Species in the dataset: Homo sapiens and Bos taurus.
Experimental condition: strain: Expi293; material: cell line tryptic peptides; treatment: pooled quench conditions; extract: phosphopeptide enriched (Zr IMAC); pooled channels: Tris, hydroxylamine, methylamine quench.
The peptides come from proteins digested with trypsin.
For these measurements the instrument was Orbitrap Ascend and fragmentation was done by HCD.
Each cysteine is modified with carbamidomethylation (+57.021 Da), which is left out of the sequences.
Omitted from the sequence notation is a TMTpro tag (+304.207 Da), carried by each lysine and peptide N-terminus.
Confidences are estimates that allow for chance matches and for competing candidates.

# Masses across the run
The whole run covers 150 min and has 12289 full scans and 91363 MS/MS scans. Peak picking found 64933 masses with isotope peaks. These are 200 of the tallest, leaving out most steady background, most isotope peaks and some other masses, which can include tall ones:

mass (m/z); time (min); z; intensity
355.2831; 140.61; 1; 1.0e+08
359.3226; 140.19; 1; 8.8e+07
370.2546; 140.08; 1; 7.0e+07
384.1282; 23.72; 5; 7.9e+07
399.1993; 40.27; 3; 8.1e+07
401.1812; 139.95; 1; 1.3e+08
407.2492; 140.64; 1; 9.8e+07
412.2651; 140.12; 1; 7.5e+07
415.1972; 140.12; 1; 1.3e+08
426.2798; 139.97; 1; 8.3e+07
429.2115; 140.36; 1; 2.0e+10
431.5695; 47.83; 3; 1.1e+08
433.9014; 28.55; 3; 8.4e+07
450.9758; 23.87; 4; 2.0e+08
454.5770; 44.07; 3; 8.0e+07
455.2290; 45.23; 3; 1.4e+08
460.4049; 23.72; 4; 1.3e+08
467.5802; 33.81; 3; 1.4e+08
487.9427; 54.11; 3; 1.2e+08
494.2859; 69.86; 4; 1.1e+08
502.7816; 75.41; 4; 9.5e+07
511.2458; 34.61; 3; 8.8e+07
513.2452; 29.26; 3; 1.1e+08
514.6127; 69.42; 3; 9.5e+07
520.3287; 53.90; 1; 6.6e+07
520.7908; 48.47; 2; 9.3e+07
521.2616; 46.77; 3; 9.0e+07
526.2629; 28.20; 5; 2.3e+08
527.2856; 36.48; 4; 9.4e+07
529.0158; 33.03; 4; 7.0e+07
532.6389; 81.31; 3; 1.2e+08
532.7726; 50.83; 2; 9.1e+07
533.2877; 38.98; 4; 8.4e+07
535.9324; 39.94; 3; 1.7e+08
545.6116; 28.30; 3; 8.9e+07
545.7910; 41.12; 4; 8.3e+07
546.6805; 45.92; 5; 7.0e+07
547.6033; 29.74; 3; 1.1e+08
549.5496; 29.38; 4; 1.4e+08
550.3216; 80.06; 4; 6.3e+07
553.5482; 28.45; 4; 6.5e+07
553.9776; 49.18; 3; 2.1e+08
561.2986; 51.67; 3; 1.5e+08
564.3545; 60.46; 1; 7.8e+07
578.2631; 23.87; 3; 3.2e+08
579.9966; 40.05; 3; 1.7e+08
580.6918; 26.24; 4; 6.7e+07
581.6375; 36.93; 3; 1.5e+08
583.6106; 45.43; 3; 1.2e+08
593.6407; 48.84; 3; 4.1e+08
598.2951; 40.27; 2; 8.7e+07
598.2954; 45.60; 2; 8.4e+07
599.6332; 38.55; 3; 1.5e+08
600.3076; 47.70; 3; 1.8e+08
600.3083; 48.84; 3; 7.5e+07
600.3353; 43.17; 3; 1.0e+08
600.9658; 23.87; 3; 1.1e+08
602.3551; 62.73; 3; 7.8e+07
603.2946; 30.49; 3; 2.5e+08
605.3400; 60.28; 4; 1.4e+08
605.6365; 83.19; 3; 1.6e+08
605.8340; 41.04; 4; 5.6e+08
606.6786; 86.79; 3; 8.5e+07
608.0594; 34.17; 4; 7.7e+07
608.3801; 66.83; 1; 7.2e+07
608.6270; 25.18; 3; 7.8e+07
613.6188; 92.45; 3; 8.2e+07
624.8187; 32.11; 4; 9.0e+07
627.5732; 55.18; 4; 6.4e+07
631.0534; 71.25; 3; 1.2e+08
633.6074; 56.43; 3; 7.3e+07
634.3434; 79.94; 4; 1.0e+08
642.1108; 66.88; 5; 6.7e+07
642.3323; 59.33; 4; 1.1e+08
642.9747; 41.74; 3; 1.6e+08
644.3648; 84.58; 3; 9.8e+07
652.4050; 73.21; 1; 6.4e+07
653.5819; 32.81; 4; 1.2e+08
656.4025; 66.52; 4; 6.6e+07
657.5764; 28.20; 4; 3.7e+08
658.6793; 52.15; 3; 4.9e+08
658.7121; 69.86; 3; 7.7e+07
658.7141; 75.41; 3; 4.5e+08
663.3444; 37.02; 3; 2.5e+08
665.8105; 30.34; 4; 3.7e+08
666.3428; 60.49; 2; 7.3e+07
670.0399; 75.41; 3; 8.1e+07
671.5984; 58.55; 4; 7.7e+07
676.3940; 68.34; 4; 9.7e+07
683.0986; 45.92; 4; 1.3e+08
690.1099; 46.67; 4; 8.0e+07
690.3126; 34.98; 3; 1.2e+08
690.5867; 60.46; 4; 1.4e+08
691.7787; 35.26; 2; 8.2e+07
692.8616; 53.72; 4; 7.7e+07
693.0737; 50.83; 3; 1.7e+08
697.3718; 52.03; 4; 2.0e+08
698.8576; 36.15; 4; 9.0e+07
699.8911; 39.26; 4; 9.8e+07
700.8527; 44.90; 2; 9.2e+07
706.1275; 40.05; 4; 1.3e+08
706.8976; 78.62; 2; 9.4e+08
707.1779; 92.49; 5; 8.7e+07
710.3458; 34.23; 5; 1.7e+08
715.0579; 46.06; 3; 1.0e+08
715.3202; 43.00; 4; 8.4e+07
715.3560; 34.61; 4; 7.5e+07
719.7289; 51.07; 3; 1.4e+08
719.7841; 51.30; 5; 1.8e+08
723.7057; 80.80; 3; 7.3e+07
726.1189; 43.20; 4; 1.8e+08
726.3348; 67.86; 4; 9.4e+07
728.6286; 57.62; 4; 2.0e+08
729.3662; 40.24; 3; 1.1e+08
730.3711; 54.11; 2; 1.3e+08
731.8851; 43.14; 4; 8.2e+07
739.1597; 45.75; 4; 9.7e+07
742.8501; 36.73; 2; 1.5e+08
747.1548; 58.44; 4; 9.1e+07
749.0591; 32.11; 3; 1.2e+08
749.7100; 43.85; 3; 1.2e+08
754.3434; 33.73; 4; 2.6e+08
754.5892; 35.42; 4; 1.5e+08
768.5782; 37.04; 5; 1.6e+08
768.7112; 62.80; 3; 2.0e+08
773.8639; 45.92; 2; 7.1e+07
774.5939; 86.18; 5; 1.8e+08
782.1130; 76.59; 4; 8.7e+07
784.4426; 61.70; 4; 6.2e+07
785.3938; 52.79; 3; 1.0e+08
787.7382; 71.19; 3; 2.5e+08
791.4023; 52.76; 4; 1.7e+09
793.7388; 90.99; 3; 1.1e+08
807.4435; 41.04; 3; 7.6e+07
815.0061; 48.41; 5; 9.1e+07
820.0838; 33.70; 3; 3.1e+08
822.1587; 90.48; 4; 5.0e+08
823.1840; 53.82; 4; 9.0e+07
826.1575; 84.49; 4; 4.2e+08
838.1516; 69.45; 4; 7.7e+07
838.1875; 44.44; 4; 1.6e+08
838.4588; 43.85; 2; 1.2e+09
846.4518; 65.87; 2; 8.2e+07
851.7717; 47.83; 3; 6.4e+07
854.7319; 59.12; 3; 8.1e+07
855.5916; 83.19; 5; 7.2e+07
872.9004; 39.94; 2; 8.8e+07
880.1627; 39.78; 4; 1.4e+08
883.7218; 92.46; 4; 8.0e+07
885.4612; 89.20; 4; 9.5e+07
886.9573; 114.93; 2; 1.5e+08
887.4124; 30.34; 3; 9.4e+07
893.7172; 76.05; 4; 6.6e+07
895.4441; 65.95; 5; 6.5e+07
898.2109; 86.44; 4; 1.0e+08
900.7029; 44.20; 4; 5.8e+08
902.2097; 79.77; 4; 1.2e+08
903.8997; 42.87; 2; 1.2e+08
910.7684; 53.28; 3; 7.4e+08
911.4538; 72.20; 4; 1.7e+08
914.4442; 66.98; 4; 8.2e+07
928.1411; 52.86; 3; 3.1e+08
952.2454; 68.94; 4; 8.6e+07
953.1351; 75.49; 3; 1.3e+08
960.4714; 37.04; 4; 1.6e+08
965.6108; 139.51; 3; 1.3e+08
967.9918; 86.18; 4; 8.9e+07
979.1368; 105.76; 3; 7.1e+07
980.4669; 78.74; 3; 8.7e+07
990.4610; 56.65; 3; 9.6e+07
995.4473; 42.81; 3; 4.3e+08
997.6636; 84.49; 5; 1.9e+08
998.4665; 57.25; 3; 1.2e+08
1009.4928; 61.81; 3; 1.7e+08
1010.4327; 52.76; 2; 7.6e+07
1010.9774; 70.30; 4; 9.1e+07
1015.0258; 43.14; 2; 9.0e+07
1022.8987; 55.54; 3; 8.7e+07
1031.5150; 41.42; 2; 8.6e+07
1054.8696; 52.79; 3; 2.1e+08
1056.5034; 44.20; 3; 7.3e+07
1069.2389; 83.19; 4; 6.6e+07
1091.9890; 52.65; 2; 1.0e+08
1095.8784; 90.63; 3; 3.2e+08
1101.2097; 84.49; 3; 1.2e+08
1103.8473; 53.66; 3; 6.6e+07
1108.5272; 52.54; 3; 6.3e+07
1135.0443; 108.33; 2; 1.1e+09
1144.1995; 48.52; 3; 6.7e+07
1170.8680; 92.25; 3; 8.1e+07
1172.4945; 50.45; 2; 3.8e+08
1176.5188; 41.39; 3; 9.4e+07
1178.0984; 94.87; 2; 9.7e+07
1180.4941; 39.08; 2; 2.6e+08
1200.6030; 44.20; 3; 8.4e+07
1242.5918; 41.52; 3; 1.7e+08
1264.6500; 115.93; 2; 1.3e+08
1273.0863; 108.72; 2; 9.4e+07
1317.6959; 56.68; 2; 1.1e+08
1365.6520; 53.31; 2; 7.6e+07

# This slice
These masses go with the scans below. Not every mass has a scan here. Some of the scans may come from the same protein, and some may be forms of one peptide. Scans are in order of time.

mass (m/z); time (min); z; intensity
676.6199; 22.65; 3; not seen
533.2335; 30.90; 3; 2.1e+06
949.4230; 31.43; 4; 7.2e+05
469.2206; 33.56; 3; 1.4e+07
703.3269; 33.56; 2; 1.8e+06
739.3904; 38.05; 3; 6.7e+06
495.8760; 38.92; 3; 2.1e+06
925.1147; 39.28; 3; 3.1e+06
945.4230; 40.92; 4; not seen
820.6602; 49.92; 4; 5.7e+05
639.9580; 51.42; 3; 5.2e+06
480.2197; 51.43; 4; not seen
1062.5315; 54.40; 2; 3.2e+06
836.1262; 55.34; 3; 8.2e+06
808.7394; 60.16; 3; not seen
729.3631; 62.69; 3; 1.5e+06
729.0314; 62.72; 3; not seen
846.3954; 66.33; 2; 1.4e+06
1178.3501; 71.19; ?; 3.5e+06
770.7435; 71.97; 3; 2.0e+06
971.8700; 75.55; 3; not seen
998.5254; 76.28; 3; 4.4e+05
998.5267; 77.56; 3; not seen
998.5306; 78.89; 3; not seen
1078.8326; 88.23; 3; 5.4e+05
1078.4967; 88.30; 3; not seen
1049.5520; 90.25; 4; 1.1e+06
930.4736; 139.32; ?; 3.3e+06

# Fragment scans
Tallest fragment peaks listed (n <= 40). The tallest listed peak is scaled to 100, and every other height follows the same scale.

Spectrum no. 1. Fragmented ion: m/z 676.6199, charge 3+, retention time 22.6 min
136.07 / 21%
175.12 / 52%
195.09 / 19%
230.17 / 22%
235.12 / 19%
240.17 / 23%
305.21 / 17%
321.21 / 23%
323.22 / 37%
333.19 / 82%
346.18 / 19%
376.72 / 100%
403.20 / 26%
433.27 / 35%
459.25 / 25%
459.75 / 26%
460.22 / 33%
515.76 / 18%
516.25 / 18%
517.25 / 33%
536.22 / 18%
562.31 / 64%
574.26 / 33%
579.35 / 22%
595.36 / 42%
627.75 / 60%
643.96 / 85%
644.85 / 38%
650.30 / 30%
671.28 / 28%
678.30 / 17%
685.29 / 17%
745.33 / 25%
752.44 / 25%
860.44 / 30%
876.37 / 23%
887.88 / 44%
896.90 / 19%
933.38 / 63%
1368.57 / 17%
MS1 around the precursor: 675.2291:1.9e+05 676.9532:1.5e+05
Explained peaks: y1 (175.12), y3 (333.19), y6 (678.30), b1 (433.27), b2 (562.31), b6 (860.44), y8-H3PO4 (876.37), y9-H3PO4 (933.38), y14-H3PO4 (1368.57), prec-H3PO4^3 (643.96), intact tag (305.21)
Top hit: QEPGGSHGS(+79.97)ETEDTGR - 95%

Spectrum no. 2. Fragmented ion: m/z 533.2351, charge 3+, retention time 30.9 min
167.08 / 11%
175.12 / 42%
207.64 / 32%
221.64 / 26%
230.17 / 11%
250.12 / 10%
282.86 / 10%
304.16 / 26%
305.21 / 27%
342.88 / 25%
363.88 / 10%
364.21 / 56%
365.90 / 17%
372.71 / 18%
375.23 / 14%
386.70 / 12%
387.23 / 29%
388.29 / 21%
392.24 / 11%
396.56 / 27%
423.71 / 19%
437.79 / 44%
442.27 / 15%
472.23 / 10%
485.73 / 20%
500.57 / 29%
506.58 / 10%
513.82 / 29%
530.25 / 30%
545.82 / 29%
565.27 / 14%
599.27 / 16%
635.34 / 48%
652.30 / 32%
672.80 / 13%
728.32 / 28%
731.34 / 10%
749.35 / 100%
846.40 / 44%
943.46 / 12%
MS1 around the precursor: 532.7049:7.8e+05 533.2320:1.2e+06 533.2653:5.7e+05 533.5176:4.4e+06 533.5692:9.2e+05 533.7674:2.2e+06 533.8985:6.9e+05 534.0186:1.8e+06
Explained peaks: y1 (175.12), y2 (304.16), y4 (530.25), b1 (392.24), b3 (635.34), b4^2 (386.70), y5-H3PO4 (599.27), y6-H3PO4 (728.32), b6-H3PO4^2 (485.73), prec-H3PO4^3 (500.57), intact tag (305.21)
Top hit: SWGHES(+79.97)PEER - 99%

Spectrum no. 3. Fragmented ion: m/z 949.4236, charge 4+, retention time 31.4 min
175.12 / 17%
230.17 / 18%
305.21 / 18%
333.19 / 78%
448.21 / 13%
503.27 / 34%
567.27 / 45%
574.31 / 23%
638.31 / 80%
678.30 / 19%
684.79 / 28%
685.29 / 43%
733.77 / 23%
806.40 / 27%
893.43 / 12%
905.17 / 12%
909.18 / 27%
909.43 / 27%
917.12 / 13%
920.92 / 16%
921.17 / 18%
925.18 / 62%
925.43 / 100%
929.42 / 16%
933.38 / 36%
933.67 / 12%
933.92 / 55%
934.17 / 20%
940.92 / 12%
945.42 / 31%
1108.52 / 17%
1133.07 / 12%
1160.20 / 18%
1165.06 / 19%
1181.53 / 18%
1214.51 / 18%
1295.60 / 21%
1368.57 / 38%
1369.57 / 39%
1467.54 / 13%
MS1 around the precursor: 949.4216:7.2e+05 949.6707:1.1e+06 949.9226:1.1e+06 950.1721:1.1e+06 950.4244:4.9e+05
Compared with scan 1, the neutral mass is about 1766.83 Da heavier. The peaks in common include scan 1's y1, y3 and y6.
Explained peaks: y1 (175.12), y3 (333.19), y4 (448.21), y6 (678.30), y14^2 (733.77), b2 (567.27), b3 (638.31), b5 (806.40), b6 (893.43), b9 (1108.52), b17^2 (1165.06), y9-H3PO4 (933.38), y14-H3PO4 (1368.57), y14-H3PO4^2 (684.79), b2-CH4SO (503.27), b3-CH4SO (574.31), intact tag (305.21), y14-H3PO4^2 isotope (685.29), y14-H3PO4 isotope (1369.57)
Top hit: M(+15.99)DAPASGSACSGLNKQEPGGSHGS(+79.97)ETEDTGR - 85%

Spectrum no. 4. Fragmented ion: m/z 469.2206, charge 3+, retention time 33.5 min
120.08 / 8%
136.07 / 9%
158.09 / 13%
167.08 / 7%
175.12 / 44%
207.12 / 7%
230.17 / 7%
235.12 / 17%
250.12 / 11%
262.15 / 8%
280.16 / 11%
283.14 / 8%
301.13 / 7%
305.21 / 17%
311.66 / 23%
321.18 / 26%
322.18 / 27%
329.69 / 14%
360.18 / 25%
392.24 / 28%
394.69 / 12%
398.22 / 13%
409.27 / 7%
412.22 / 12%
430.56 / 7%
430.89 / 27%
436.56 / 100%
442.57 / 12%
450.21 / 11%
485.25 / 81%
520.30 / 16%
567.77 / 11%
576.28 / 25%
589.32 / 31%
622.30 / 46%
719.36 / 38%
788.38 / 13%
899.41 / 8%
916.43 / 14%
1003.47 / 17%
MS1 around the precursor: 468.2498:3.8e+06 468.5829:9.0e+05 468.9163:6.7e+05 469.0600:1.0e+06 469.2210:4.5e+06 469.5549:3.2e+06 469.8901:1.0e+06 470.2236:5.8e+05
Explained peaks: y1 (175.12), y2 (322.18), y3 (485.25), y4 (622.30), y4^2 (311.66), y5 (719.36), y5^2 (360.18), b1 (392.24), b2 (520.30), y1-NH3 (158.09), y6-H3PO4 (788.38), y6-H3PO4^2 (394.69), y7-H3PO4 (916.43), b3-H3PO4 (589.32), b5-H3PO4^2 (412.22), prec-H3PO4^3 (436.56), internal-PH-CO (207.12), internal-PH (235.12), internal-HY (301.13), Imm-F (120.08), Imm-Y (136.07), intact tag (305.21)
Top hit: SQS(+79.97)PHYFR - 99%

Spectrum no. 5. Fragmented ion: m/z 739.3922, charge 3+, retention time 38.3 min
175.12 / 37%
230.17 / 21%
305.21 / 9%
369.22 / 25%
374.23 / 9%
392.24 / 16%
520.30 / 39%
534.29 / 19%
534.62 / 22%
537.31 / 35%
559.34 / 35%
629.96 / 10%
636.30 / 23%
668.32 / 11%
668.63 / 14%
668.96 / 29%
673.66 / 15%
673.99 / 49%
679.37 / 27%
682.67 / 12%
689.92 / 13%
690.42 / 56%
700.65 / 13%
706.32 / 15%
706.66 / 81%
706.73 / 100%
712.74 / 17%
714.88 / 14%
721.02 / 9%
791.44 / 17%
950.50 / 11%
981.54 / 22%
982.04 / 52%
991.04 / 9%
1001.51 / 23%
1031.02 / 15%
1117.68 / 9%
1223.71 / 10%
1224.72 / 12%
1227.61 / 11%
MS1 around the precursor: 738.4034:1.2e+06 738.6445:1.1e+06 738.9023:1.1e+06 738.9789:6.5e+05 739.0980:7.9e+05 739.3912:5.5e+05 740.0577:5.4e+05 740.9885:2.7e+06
Explained peaks: y1 (175.12), y3 (369.22), y5 (537.31), b5 (1117.68), b5^2 (559.34), y11-H3PO4 (1001.51), y13-H3PO4 (1227.61), b11-H3PO4^2 (791.44), prec-H3PO4^3 (706.73), intact tag (305.21)
Top hit: GPKPEPPGSGS(+79.97)PAPPR - 75% or GPKPEPPGS(+79.97)GSPAPPR - 15%
The peaks do not settle the modification site.

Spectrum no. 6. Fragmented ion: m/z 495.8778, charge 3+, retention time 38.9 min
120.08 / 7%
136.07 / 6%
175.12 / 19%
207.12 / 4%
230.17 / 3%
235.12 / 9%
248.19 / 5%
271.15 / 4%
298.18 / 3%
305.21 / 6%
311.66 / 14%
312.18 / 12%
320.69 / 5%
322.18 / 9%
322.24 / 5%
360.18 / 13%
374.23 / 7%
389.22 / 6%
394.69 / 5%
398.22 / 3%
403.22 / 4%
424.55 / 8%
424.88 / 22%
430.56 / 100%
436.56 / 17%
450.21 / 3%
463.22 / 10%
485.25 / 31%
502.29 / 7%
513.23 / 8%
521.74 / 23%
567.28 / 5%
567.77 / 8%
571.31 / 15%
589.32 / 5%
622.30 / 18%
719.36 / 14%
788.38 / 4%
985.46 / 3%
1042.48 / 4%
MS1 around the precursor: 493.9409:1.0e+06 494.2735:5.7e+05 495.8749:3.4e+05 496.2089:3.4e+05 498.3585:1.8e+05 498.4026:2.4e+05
Relative to scan 4, the neutral mass is about 79.97 Da heavier. Recurring here: that scan's y1, y2, y3, y4, y4^2, y5 and y5^2.
Explained peaks: y1 (175.12), y2 (322.18), y3 (485.25), y4 (622.30), y4^2 (311.66), y5 (719.36), y5^2 (360.18), y6-H3PO4 (788.38), y6-H3PO4^2 (394.69), b2-H3PO4 (502.29), prec-H3PO4^3 (463.22), Imm-F (120.08), Imm-Y (136.07), intact tag (305.21)
Top hit: S(+79.97)QS(+79.97)PHYFR - 99%

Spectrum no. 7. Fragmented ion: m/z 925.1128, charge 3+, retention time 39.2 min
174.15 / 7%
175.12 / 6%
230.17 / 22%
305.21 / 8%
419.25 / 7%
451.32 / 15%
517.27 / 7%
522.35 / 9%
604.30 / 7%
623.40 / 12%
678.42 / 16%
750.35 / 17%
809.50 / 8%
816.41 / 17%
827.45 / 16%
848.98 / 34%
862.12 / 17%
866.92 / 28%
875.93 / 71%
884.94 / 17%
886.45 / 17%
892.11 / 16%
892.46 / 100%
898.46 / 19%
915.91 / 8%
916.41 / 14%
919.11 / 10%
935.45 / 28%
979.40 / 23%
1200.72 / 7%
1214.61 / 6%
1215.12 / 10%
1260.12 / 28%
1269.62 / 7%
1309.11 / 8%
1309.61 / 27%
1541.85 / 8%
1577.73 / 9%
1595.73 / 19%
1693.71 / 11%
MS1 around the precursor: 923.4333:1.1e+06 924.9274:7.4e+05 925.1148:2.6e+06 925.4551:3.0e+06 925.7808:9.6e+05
Explained peaks: y1 (451.32), y2 (522.35), y3 (623.40), y5 (809.50), y7^2 (678.42), y10^2 (848.98), b5 (750.35), b7-H3PO4 (979.40), prec-H3PO4^3 (892.46), prec-H2O^3 (919.11), intact tag (305.21)
Top hit: GSEGDCS(+79.97)PEDKNSVTAK - 90%

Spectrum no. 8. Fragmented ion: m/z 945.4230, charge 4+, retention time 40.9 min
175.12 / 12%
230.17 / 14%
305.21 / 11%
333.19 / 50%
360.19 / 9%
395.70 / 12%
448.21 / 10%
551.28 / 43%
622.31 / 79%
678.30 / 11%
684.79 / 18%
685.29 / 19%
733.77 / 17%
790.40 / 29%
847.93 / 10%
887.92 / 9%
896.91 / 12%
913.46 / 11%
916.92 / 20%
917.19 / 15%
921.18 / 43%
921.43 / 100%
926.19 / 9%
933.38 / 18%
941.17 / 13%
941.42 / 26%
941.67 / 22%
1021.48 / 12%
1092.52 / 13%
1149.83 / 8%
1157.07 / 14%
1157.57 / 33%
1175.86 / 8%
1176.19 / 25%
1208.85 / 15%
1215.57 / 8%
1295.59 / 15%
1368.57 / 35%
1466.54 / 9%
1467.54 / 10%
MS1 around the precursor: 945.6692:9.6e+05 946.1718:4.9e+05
Against scan 3, the neutral mass is about 16.00 Da lighter. Recurring here: that scan's y1, y3, y4, y6 and y14^2. Shifted by that mass, divided by the ion's charge: scan 3's b2 to 551.28, b3 to 622.31, b5 to 790.40, b9 to 1092.52, b17^2 to 1157.07.
Explained peaks: y1 (175.12), y3 (333.19), y4 (448.21), y6 (678.30), y14 (1466.54), y14^2 (733.77), b2 (551.28), b3 (622.31), b5 (790.40), b8 (1021.48), b9 (1092.52), b17^2 (1157.07), y9-H3PO4 (933.38), y14-H3PO4 (1368.57), y14-H3PO4^2 (684.79), prec-NH3^4 (941.17), intact tag (305.21), y14-H3PO4^2 isotope (685.29), prec-NH3^4 isotope (941.42), prec-NH3^4 2nd isotope (941.67), b17^2 isotope (1157.57), y14 isotope (1467.54)
Top hit: MDAPASGSACSGLNKQEPGGSHGS(+79.97)ETEDTGR - 80% or MDAPASGSACSGLNKQEPGGS(+79.97)HGSETEDTGR - 5%
The peaks do not settle the modification site.

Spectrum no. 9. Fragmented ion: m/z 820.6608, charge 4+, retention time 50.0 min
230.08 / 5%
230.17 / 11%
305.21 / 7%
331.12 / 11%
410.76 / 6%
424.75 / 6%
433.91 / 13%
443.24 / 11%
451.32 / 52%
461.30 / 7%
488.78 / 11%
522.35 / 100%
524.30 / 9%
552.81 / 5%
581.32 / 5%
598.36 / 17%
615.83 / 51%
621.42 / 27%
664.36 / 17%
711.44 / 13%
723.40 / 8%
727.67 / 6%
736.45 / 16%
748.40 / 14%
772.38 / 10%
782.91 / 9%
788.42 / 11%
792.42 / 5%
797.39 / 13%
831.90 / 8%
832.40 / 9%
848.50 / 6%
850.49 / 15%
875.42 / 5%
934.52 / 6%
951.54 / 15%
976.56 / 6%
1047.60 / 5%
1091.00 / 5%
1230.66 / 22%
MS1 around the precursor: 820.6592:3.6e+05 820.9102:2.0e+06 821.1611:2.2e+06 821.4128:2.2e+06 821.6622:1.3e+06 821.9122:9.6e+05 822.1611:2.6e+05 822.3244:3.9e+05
Explained peaks: none made
Top hit: unknown

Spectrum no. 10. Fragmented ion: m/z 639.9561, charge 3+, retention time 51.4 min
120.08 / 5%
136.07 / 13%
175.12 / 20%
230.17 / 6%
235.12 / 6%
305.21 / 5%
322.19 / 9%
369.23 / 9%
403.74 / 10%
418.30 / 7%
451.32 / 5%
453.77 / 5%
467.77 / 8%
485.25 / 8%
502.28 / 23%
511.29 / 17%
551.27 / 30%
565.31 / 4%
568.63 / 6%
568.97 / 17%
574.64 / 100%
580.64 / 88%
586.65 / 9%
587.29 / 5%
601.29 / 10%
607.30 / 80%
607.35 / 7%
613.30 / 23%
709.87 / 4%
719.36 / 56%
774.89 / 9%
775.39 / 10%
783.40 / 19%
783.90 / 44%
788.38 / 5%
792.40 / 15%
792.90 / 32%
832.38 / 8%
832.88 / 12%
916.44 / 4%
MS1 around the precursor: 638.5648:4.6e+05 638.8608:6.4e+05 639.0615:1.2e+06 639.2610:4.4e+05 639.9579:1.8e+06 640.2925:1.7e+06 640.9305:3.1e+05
Against scan 6, the neutral mass is about 432.23 Da heavier. Recurring here: that scan's y1, y2, y3 and y5.
Explained peaks: y1 (175.12), y2 (322.19), y3 (485.25), y5 (719.36), b1 (418.30), b3^2 (369.23), y6-H3PO4 (788.38), y7-H3PO4 (916.44), b4-H3PO4^2 (403.74), b5-H3PO4^2 (467.77), b6-H3PO4^2 (551.27), prec-H3PO4^3 (607.30), Imm-F (120.08), Imm-Y (136.07), intact tag (305.21)
Top hit: IYRS(+79.97)QS(+79.97)PHYFR - 99%

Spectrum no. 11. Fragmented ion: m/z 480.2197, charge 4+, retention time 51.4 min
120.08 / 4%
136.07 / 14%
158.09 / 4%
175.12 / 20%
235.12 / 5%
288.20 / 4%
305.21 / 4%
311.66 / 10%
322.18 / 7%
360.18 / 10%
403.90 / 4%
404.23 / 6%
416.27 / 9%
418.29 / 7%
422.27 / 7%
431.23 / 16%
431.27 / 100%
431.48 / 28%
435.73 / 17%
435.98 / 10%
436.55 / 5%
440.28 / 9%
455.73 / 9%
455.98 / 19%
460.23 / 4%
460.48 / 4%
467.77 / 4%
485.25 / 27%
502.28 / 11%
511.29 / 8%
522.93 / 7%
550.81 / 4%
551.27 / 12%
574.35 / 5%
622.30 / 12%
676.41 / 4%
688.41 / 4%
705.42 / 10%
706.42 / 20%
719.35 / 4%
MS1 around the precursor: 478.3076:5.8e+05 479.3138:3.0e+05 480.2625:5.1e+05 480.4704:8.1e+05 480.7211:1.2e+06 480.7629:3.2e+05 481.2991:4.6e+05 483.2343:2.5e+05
The same neutral mass as scan 10, in a different charge state and at about the same time. Recurring here: scan 10's b1, y1, y2, y3 and y5.
Explained peaks: y1 (175.12), y2 (322.18), y3 (485.25), y4 (622.30), y4^2 (311.66), y5 (719.35), y5^2 (360.18), b1 (418.29), y1-NH3 (158.09), b5-H3PO4^2 (467.77), b6-H3PO4^2 (551.27), prec-H3PO4^4 (455.73), Imm-F (120.08), Imm-Y (136.07), intact tag (305.21), prec-H3PO4^4 isotope (455.98)
Top hit: IYRS(+79.97)QS(+79.97)PHYFR - 90% or IY(+79.97)RSQS(+79.97)PHYFR - 5%
The peaks do not settle the modification site.

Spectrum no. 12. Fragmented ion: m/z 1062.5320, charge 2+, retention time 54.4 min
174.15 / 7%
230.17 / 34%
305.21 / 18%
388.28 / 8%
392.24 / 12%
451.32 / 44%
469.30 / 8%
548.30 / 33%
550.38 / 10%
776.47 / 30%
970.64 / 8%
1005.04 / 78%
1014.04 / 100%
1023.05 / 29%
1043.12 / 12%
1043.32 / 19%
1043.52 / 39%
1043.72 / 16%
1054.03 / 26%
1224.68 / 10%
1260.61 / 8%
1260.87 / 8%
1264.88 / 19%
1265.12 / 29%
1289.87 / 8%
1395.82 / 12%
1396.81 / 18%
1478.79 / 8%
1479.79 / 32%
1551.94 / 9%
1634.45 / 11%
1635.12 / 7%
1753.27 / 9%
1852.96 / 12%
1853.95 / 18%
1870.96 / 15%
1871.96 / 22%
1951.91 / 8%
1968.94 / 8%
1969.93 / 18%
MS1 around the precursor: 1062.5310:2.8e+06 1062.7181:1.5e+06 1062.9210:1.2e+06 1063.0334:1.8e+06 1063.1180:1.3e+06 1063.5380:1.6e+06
Explained peaks: y1 (451.32), y2 (550.38), y11 (1478.79), b1 (392.24), b3-H3PO4 (548.30), prec-NH3^2 (1054.03), intact tag (305.21)
Top hit: SSS(+79.97)PSASLTENEVK - 75% or SS(+79.97)SPSASLTENEVK - 10%
The peaks do not settle the modification site.

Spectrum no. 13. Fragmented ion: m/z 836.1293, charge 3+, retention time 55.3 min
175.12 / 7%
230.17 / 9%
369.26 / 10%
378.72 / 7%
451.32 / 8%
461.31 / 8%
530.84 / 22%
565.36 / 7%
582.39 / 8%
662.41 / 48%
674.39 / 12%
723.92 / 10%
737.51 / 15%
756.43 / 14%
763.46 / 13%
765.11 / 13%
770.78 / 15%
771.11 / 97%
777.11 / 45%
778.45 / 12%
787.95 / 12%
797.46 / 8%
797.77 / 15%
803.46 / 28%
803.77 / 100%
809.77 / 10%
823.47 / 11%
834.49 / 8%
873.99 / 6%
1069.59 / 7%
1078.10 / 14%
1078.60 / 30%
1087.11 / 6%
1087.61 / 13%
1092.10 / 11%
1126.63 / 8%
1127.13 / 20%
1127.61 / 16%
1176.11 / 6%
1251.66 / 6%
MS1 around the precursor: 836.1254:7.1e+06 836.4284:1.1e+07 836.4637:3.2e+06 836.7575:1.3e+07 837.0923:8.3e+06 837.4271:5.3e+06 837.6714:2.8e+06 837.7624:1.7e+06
Explained peaks: y1 (451.32), y2 (565.36), y3 (662.41), y4 (763.46), y5 (834.49), b1 (737.51), b1^2 (369.26), b7-H3PO4^2 (674.39), b8-H3PO4^2 (723.92), b9-H3PO4^2 (787.95), b10-H3PO4^2 (823.47), b11-H3PO4^2 (873.99), prec-H3PO4^3 (803.46)
Top hit: KPSVS(+79.97)EEVQATPNK - 60% or KPS(+79.97)VSEEVQATPNK - 35%
The peaks do not settle the modification site.

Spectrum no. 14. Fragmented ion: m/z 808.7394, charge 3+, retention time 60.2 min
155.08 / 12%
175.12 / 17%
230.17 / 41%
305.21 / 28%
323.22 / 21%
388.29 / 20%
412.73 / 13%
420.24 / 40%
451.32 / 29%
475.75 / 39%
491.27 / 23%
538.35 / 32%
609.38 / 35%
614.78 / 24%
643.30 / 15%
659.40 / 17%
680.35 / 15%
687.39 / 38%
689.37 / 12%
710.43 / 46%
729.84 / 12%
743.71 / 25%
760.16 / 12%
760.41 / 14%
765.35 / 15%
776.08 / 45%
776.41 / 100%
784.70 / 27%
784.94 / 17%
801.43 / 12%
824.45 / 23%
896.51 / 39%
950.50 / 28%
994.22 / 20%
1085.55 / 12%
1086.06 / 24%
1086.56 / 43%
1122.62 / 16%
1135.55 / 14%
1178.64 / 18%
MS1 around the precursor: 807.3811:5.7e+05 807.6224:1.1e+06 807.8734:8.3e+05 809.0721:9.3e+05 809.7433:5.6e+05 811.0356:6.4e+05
Explained peaks: y1 (451.32), y2 (538.35), y3 (609.38), y4 (710.43), y5 (896.51), y9 (1178.64), b1 (420.24), b2 (491.27), b4 (687.39), b5 (824.45), b5^2 (412.73), b7-H3PO4 (950.50), b7-H3PO4^2 (475.75), b9-H2O^2 (614.78), b10-H2O^2 (643.30), b12-H3PO4^2 (680.35), a4 (659.40), prec-H3PO4^3 (776.08), internal-GP (155.08), intact tag (305.21), prec-H3PO4^3 isotope (776.41)
Top hit: DAPVHGS(+79.97)PTGPGAWTASK - 99%

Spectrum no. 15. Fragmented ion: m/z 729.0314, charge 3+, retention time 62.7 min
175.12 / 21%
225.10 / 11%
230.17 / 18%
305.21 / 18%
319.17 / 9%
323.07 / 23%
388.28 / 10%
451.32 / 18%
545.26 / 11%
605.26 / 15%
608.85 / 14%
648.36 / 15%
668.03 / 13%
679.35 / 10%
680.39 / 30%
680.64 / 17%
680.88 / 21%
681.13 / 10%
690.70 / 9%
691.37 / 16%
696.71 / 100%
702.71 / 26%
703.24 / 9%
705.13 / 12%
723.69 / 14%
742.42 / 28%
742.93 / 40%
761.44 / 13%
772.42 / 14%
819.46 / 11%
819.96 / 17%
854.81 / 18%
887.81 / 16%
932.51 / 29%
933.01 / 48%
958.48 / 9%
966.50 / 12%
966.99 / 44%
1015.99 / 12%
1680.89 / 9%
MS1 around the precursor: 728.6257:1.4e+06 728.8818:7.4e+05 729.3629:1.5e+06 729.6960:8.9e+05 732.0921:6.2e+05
Explained peaks: y1 (175.12), y3 (319.17), y5 (545.26), intact tag (305.21)
Top hit: S(+79.97)LSQQIENIRSPEGSR - 30% or SLS(+79.97)QQIENIRSPEGSR - 15% or SLSQQIENIRS(+79.97)PEGSR - 15%
The peaks do not settle the modification site.

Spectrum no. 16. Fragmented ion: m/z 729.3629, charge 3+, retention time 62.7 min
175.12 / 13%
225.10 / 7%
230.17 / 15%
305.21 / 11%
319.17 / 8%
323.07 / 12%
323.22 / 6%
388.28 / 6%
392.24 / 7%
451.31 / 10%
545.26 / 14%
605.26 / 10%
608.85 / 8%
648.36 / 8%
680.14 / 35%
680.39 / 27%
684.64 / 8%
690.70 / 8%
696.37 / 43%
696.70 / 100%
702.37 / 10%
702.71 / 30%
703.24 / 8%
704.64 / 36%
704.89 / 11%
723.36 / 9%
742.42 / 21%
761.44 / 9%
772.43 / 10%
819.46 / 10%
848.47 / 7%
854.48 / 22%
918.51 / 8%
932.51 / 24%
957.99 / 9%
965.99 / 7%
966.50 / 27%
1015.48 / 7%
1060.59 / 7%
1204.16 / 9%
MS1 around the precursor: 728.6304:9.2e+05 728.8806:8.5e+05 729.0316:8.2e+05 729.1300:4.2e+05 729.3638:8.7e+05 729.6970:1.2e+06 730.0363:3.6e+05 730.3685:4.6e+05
Explained peaks: y1 (175.12), y3 (319.17), y5 (545.26), b1 (392.24), b5 (848.47), prec-H3PO4^3 (696.37), prec-NH3^3 (723.36), intact tag (305.21), prec-H3PO4^3 isotope (696.70)
Top hit: SLSQQIENIRS(+79.97)PEGSR selected as M+1 - 70%

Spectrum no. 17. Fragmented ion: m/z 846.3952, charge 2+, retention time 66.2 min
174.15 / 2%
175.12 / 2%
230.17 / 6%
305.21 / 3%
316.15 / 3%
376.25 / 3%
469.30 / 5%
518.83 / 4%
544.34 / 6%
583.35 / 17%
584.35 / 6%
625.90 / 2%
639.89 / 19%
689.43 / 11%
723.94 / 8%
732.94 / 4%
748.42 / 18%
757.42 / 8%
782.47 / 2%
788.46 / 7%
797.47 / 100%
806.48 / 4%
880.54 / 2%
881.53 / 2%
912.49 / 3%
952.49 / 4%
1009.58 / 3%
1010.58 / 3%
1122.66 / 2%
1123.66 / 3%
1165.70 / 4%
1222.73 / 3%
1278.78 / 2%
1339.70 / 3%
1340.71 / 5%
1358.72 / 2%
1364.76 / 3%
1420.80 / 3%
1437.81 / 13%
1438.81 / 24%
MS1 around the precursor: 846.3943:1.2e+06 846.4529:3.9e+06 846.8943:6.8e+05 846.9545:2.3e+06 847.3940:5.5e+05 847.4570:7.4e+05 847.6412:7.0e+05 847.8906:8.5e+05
Explained peaks: y1 (175.12), y5 (584.35), y9-H3PO4 (952.49), b3-H3PO4 (544.34), intact tag (305.21)
Top hit: GLS(+79.97)PAMS(+79.97)PALQR - 90%

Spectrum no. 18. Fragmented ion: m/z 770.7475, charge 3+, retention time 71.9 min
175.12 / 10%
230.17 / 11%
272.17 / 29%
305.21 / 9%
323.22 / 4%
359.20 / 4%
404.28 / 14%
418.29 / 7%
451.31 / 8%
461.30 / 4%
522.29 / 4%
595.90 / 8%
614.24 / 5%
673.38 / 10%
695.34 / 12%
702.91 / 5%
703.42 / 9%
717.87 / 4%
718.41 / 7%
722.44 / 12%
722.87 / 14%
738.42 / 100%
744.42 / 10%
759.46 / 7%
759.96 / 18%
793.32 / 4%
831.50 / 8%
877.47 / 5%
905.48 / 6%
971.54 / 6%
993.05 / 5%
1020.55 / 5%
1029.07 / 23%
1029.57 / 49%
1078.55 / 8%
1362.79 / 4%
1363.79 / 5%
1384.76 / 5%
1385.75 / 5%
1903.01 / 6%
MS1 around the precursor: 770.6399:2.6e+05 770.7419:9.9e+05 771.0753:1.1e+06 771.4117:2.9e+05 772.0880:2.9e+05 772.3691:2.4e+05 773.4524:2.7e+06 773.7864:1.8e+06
Explained peaks: y1 (175.12), y2 (272.17), y6 (793.32), b1 (404.28), b2 (461.30), b4 (673.38), b8^2 (702.91), b9^2 (759.46), y6-H3PO4 (695.34), intact tag (305.21)
Top hit: VGPDGKELIPQES(+79.97)PR - 99%

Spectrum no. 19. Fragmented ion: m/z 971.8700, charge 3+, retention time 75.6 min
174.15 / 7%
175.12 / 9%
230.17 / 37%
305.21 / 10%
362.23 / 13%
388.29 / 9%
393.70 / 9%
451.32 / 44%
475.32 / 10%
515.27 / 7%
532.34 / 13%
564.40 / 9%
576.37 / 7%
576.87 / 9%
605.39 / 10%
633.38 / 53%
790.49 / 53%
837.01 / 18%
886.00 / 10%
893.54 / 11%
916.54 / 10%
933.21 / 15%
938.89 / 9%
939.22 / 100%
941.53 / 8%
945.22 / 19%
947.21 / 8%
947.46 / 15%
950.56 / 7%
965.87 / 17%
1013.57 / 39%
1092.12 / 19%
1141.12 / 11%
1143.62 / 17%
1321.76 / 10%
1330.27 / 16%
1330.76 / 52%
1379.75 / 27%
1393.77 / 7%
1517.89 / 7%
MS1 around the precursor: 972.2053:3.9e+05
Explained peaks: y1 (451.32), y2 (564.40), y4 (790.49), y10^2 (886.00), y15^2 (1141.12), b1 (362.23), b2 (475.32), b3 (532.34), b4 (633.38), b7 (941.53), b9 (1143.62), b12^2 (893.54), b13^2 (950.56), y6-H3PO4 (916.54), y10-H3PO4^2 (837.01), y15-H3PO4^2 (1092.12), b15-H3PO4^2 (1013.57), a4 (605.39), prec-H3PO4^3 (939.22), prec-H2O^3 (965.87), intact tag (305.21)
Top hit: GIGTPPNTTPIKNGS(+79.97)PEIK - 99%

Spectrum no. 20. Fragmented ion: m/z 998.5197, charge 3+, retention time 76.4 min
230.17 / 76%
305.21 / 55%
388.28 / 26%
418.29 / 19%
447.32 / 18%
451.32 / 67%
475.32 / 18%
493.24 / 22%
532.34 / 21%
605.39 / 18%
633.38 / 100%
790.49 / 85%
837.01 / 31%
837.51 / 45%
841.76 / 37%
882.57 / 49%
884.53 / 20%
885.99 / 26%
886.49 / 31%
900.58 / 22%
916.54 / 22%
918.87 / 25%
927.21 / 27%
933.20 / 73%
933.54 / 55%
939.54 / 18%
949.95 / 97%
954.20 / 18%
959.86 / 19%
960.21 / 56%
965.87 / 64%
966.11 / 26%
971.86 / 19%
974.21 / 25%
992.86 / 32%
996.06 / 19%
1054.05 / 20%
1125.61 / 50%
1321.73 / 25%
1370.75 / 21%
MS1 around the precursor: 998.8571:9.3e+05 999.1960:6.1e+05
Relative to scan 19, this peptide measures about 79.95 Da heavier. Recurring here: scan 19's b2, b3, b4, y1, y4 and y10^2.
Explained peaks: y1 (451.32), y4 (790.49), y10^2 (885.99), b2 (475.32), b3 (532.34), b4 (633.38), y6-H3PO4 (916.54), y10-H3PO4^2 (837.01), b9-H3PO4 (1125.61), b12-H3PO4^2 (884.53), a2 (447.32), a4 (605.39), prec-H3PO4^3 (965.87), prec-NH3^3 (992.86), intact tag (305.21), y10-H3PO4^2 isotope (837.51), y10^2 isotope (886.49)
Top hit: GIGTPPNTT(+79.97)PIKNGS(+79.97)PEIK - 65% or GIGTPPNT(+79.97)TPIKNGS(+79.97)PEIK - 25%
The peaks do not settle the modification site.

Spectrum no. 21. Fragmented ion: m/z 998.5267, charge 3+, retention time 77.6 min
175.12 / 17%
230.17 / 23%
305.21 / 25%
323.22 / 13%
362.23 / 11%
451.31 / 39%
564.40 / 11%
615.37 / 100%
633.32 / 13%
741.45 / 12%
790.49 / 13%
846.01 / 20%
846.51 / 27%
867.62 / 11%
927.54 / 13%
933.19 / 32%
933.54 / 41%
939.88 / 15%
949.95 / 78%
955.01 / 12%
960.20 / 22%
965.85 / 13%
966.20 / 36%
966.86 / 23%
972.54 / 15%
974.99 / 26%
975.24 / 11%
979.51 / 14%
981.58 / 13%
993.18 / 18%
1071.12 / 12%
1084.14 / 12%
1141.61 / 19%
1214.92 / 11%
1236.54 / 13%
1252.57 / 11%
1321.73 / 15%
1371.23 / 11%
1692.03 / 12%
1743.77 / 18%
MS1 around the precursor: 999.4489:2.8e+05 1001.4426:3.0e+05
Compared with scan 19, this peptide measures about 79.97 Da heavier. Shared peaks include that scan's b1, y1, y2 and y4.
Explained peaks: y1 (451.31), y2 (564.40), y4 (790.49), y10^2 (846.01), b1 (362.23), b4-H3PO4 (615.37), intact tag (305.21), y10^2 isotope (846.51)
Top hit: GIGT(+79.97)PPNTT(+79.97)PIKNGSPEIK - 60% or GIGT(+79.97)PPNT(+79.97)TPIKNGSPEIK - 15% or GIGT(+79.97)PPNTTPIKNGS(+79.97)PEIK - 15%
The peaks do not settle the modification site.

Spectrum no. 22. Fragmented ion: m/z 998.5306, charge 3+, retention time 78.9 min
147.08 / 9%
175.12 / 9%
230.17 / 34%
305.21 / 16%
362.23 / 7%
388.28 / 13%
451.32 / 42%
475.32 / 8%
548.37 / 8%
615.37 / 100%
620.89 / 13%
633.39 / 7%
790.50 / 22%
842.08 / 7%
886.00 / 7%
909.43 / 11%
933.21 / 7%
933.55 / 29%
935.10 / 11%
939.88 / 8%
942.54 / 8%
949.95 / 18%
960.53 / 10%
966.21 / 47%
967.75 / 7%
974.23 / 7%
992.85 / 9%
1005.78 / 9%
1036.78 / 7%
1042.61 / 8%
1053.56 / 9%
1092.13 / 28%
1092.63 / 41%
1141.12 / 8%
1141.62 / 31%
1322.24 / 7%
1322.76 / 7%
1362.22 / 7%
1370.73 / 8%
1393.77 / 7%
Relative to scan 19, this peptide measures about 79.98 Da heavier. The peaks in common include scan 19's b1, b2, y1, y4, y10^2 and y15^2.
Explained peaks: y1 (451.32), y4 (790.50), y10^2 (886.00), y15^2 (1141.12), b1 (362.23), b2 (475.32), y15-H3PO4^2 (1092.13), b4-H3PO4 (615.37), b15-H3PO4^2 (1053.56), prec-NH3^3 (992.85), intact tag (305.21), y15-H3PO4^2 isotope (1092.63)
Top hit: GIGT(+79.97)PPNTTPIKNGS(+79.97)PEIK - 70% or GIGTPPNTT(+79.97)PIKNGS(+79.97)PEIK - 10%
The peaks do not settle the modification site.

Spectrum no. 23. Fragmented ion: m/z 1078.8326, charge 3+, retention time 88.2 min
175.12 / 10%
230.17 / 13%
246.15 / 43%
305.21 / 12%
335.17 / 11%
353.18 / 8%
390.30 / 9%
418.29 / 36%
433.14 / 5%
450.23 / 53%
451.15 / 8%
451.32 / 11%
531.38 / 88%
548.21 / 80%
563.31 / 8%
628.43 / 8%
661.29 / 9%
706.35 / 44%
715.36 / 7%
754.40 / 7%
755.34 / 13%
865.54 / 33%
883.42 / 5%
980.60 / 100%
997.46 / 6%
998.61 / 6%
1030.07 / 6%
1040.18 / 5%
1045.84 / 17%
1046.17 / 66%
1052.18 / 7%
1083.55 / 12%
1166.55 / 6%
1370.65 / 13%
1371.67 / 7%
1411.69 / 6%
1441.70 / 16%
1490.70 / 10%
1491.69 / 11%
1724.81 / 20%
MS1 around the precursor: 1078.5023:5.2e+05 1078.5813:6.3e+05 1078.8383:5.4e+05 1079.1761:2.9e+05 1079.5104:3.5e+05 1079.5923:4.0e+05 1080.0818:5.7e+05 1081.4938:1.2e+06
Explained peaks: y1 (175.12), y2 (246.15), y13^2 (755.34), b4 (754.40), b7 (1083.55), b11 (1441.70), b14 (1724.81), y9-H3PO4 (997.46), y13-H3PO4 (1411.69), y13-H3PO4^2 (706.35), y17-H3PO4^2 (883.42), prec-H3PO4^3 (1045.84), intact tag (305.21), prec-H3PO4^3 isotope (1046.17)
Top hit: SAYQTIDSAEAPADPFAVPEGRS(+79.97)QDAR selected as M+1 - 90%

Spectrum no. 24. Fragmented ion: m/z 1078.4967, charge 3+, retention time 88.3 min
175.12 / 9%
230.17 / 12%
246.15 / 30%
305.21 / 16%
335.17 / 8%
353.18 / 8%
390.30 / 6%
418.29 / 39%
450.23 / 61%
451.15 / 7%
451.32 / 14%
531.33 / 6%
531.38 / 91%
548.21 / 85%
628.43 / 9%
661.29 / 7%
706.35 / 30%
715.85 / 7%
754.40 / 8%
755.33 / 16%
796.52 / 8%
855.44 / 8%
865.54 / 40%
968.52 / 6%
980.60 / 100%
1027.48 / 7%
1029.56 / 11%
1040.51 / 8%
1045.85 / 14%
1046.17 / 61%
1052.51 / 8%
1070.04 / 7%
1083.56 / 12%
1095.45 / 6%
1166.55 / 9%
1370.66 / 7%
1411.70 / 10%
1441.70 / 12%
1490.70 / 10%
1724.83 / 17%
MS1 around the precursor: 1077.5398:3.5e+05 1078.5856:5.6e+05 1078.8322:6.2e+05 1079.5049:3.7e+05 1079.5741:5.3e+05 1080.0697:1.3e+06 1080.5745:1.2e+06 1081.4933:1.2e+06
Explained peaks: y1 (175.12), y2 (246.15), y9 (1095.45), y13^2 (755.33), b4 (754.40), b5 (855.44), b6 (968.52), b7 (1083.56), b10 (1370.66), b11 (1441.70), b14 (1724.83), y13-H3PO4 (1411.70), y13-H3PO4^2 (706.35), intact tag (305.21)
Top hit: SAYQTIDSAEAPADPFAVPEGRS(+79.97)QDAR - 90%

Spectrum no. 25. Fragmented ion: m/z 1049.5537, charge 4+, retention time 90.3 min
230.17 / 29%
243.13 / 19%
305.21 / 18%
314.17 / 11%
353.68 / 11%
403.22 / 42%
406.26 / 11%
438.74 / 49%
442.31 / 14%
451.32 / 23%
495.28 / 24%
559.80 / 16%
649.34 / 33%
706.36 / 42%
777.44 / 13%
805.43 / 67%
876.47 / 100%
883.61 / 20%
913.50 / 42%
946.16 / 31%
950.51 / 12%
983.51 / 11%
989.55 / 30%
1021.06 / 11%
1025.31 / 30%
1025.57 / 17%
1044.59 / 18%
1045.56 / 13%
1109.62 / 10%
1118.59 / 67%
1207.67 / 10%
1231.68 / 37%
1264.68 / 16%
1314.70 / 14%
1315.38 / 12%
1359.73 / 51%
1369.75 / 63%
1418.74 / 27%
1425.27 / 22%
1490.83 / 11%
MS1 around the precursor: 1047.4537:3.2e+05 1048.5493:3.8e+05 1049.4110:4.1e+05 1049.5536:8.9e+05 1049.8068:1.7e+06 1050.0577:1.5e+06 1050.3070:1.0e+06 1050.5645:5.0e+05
Explained peaks: y1 (451.32), y2 (883.61), y2^2 (442.31), y10^2 (1044.59), y16^2 (1418.74), y16^3 (946.16), b1 (406.26), b3 (649.34), b4 (706.36), b5 (805.43), b6 (876.47), b7 (989.55), b8 (1118.59), b9 (1231.68), b10 (1359.73), y13-H3PO4^2 (1207.67), y14-H3PO4^2 (1264.68), y16-H3PO4^2 (1369.75), a5 (777.44), internal-LE (243.13), internal-ALE (314.17), intact tag (305.21)
Top hit: TQDGVALEIQPLNS(+79.97)QEGIDNEEKDKK - 99%

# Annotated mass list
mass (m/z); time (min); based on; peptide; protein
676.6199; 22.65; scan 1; QEPGGSHGS(+79.97)ETEDTGR; GPATCH8
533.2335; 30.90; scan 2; SWGHES(+79.97)PEER; GPATCH8
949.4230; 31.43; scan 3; M(+15.99)DAPASGSACSGLNKQEPGGSHGS(+79.97)ETEDTGR; GPATCH8
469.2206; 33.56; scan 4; SQS(+79.97)PHYFR; GPATCH8
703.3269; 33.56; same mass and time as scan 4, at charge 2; SQS(+79.97)PHYFR; GPATCH8
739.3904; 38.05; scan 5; GPKPEPPGSGS(+79.97)PAPPR (site uncertain); GPATCH8
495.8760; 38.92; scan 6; S(+79.97)QS(+79.97)PHYFR; GPATCH8
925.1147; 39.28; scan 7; GSEGDCS(+79.97)PEDKNSVTAK; GPATCH8
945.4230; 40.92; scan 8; MDAPASGSACSGLNKQEPGGSHGS(+79.97)ETEDTGR (site uncertain); GPATCH8
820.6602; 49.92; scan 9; unknown; -
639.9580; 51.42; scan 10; IYRS(+79.97)QS(+79.97)PHYFR; GPATCH8
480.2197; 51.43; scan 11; IYRS(+79.97)QS(+79.97)PHYFR (site uncertain); GPATCH8
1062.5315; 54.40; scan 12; SSS(+79.97)PSASLTENEVK (site uncertain); NSD2
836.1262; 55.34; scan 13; KPSVS(+79.97)EEVQATPNK (site uncertain); GPATCH8
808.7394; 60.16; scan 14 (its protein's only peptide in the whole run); DAPVHGS(+79.97)PTGPGAWTASK; PDCD2L (rests on one peptide)
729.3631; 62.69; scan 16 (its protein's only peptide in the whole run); SLSQQIENIRS(+79.97)PEGSR selected as M+1 (uncertain); COL1A1, if the peptide is right (rests on one peptide)
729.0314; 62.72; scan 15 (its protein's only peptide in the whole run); S(+79.97)LSQQIENIRSPEGSR (only a guess); COL1A1, if the peptide is right (rests on one peptide)
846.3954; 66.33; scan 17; GLS(+79.97)PAMS(+79.97)PALQR; ESS2
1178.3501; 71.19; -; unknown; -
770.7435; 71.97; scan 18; VGPDGKELIPQES(+79.97)PR; ESS2
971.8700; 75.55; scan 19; GIGTPPNTTPIKNGS(+79.97)PEIK; NSD2 (or a close relative)
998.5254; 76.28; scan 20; GIGTPPNTT(+79.97)PIKNGS(+79.97)PEIK (site uncertain); NSD2 (or a close relative)
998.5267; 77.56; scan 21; GIGT(+79.97)PPNTT(+79.97)PIKNGSPEIK (site uncertain); NSD2 (or a close relative)
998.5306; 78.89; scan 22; GIGT(+79.97)PPNTTPIKNGS(+79.97)PEIK (uncertain); NSD2 (or a close relative), if the peptide is right
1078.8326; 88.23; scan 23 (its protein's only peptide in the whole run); SAYQTIDSAEAPADPFAVPEGRS(+79.97)QDAR selected as M+1; AGTRAP (rests on one peptide)
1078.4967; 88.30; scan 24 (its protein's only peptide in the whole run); SAYQTIDSAEAPADPFAVPEGRS(+79.97)QDAR; AGTRAP (rests on one peptide)
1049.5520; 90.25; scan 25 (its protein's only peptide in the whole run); TQDGVALEIQPLNS(+79.97)QEGIDNEEKDKK; ATP2B4 (rests on one peptide)
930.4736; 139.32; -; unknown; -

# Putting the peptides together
- Scans 1, 2, 3, 4, 5, 6, 7, 8, 10, 11 and 13: 8 peptides of G patch domain-containing protein 8 (GPATCH8, Q9UKJ3). These scans cover residues 630-660, 730-745, 1009-1018, 1030-1040, 1075-1091 and 1105-1118 of its 1502 residues.
- Scans 12, 19, 20 and 21: 2 peptides of Isoform 5 of Histone-lysine N-methyltransferase NSD2 (NSD2, O96028-5). These scans cover residues 107-125 and 616-629 of its 629 residues. 1 of the peptides could also come from a close relative. Scan 22 may belong here too.
- Scans 17 and 18: 2 peptides of Splicing factor ESS-2 homolog (ESS2, Q96DF8). These scans cover residues 280-294 and 389-400 of its 476 residues.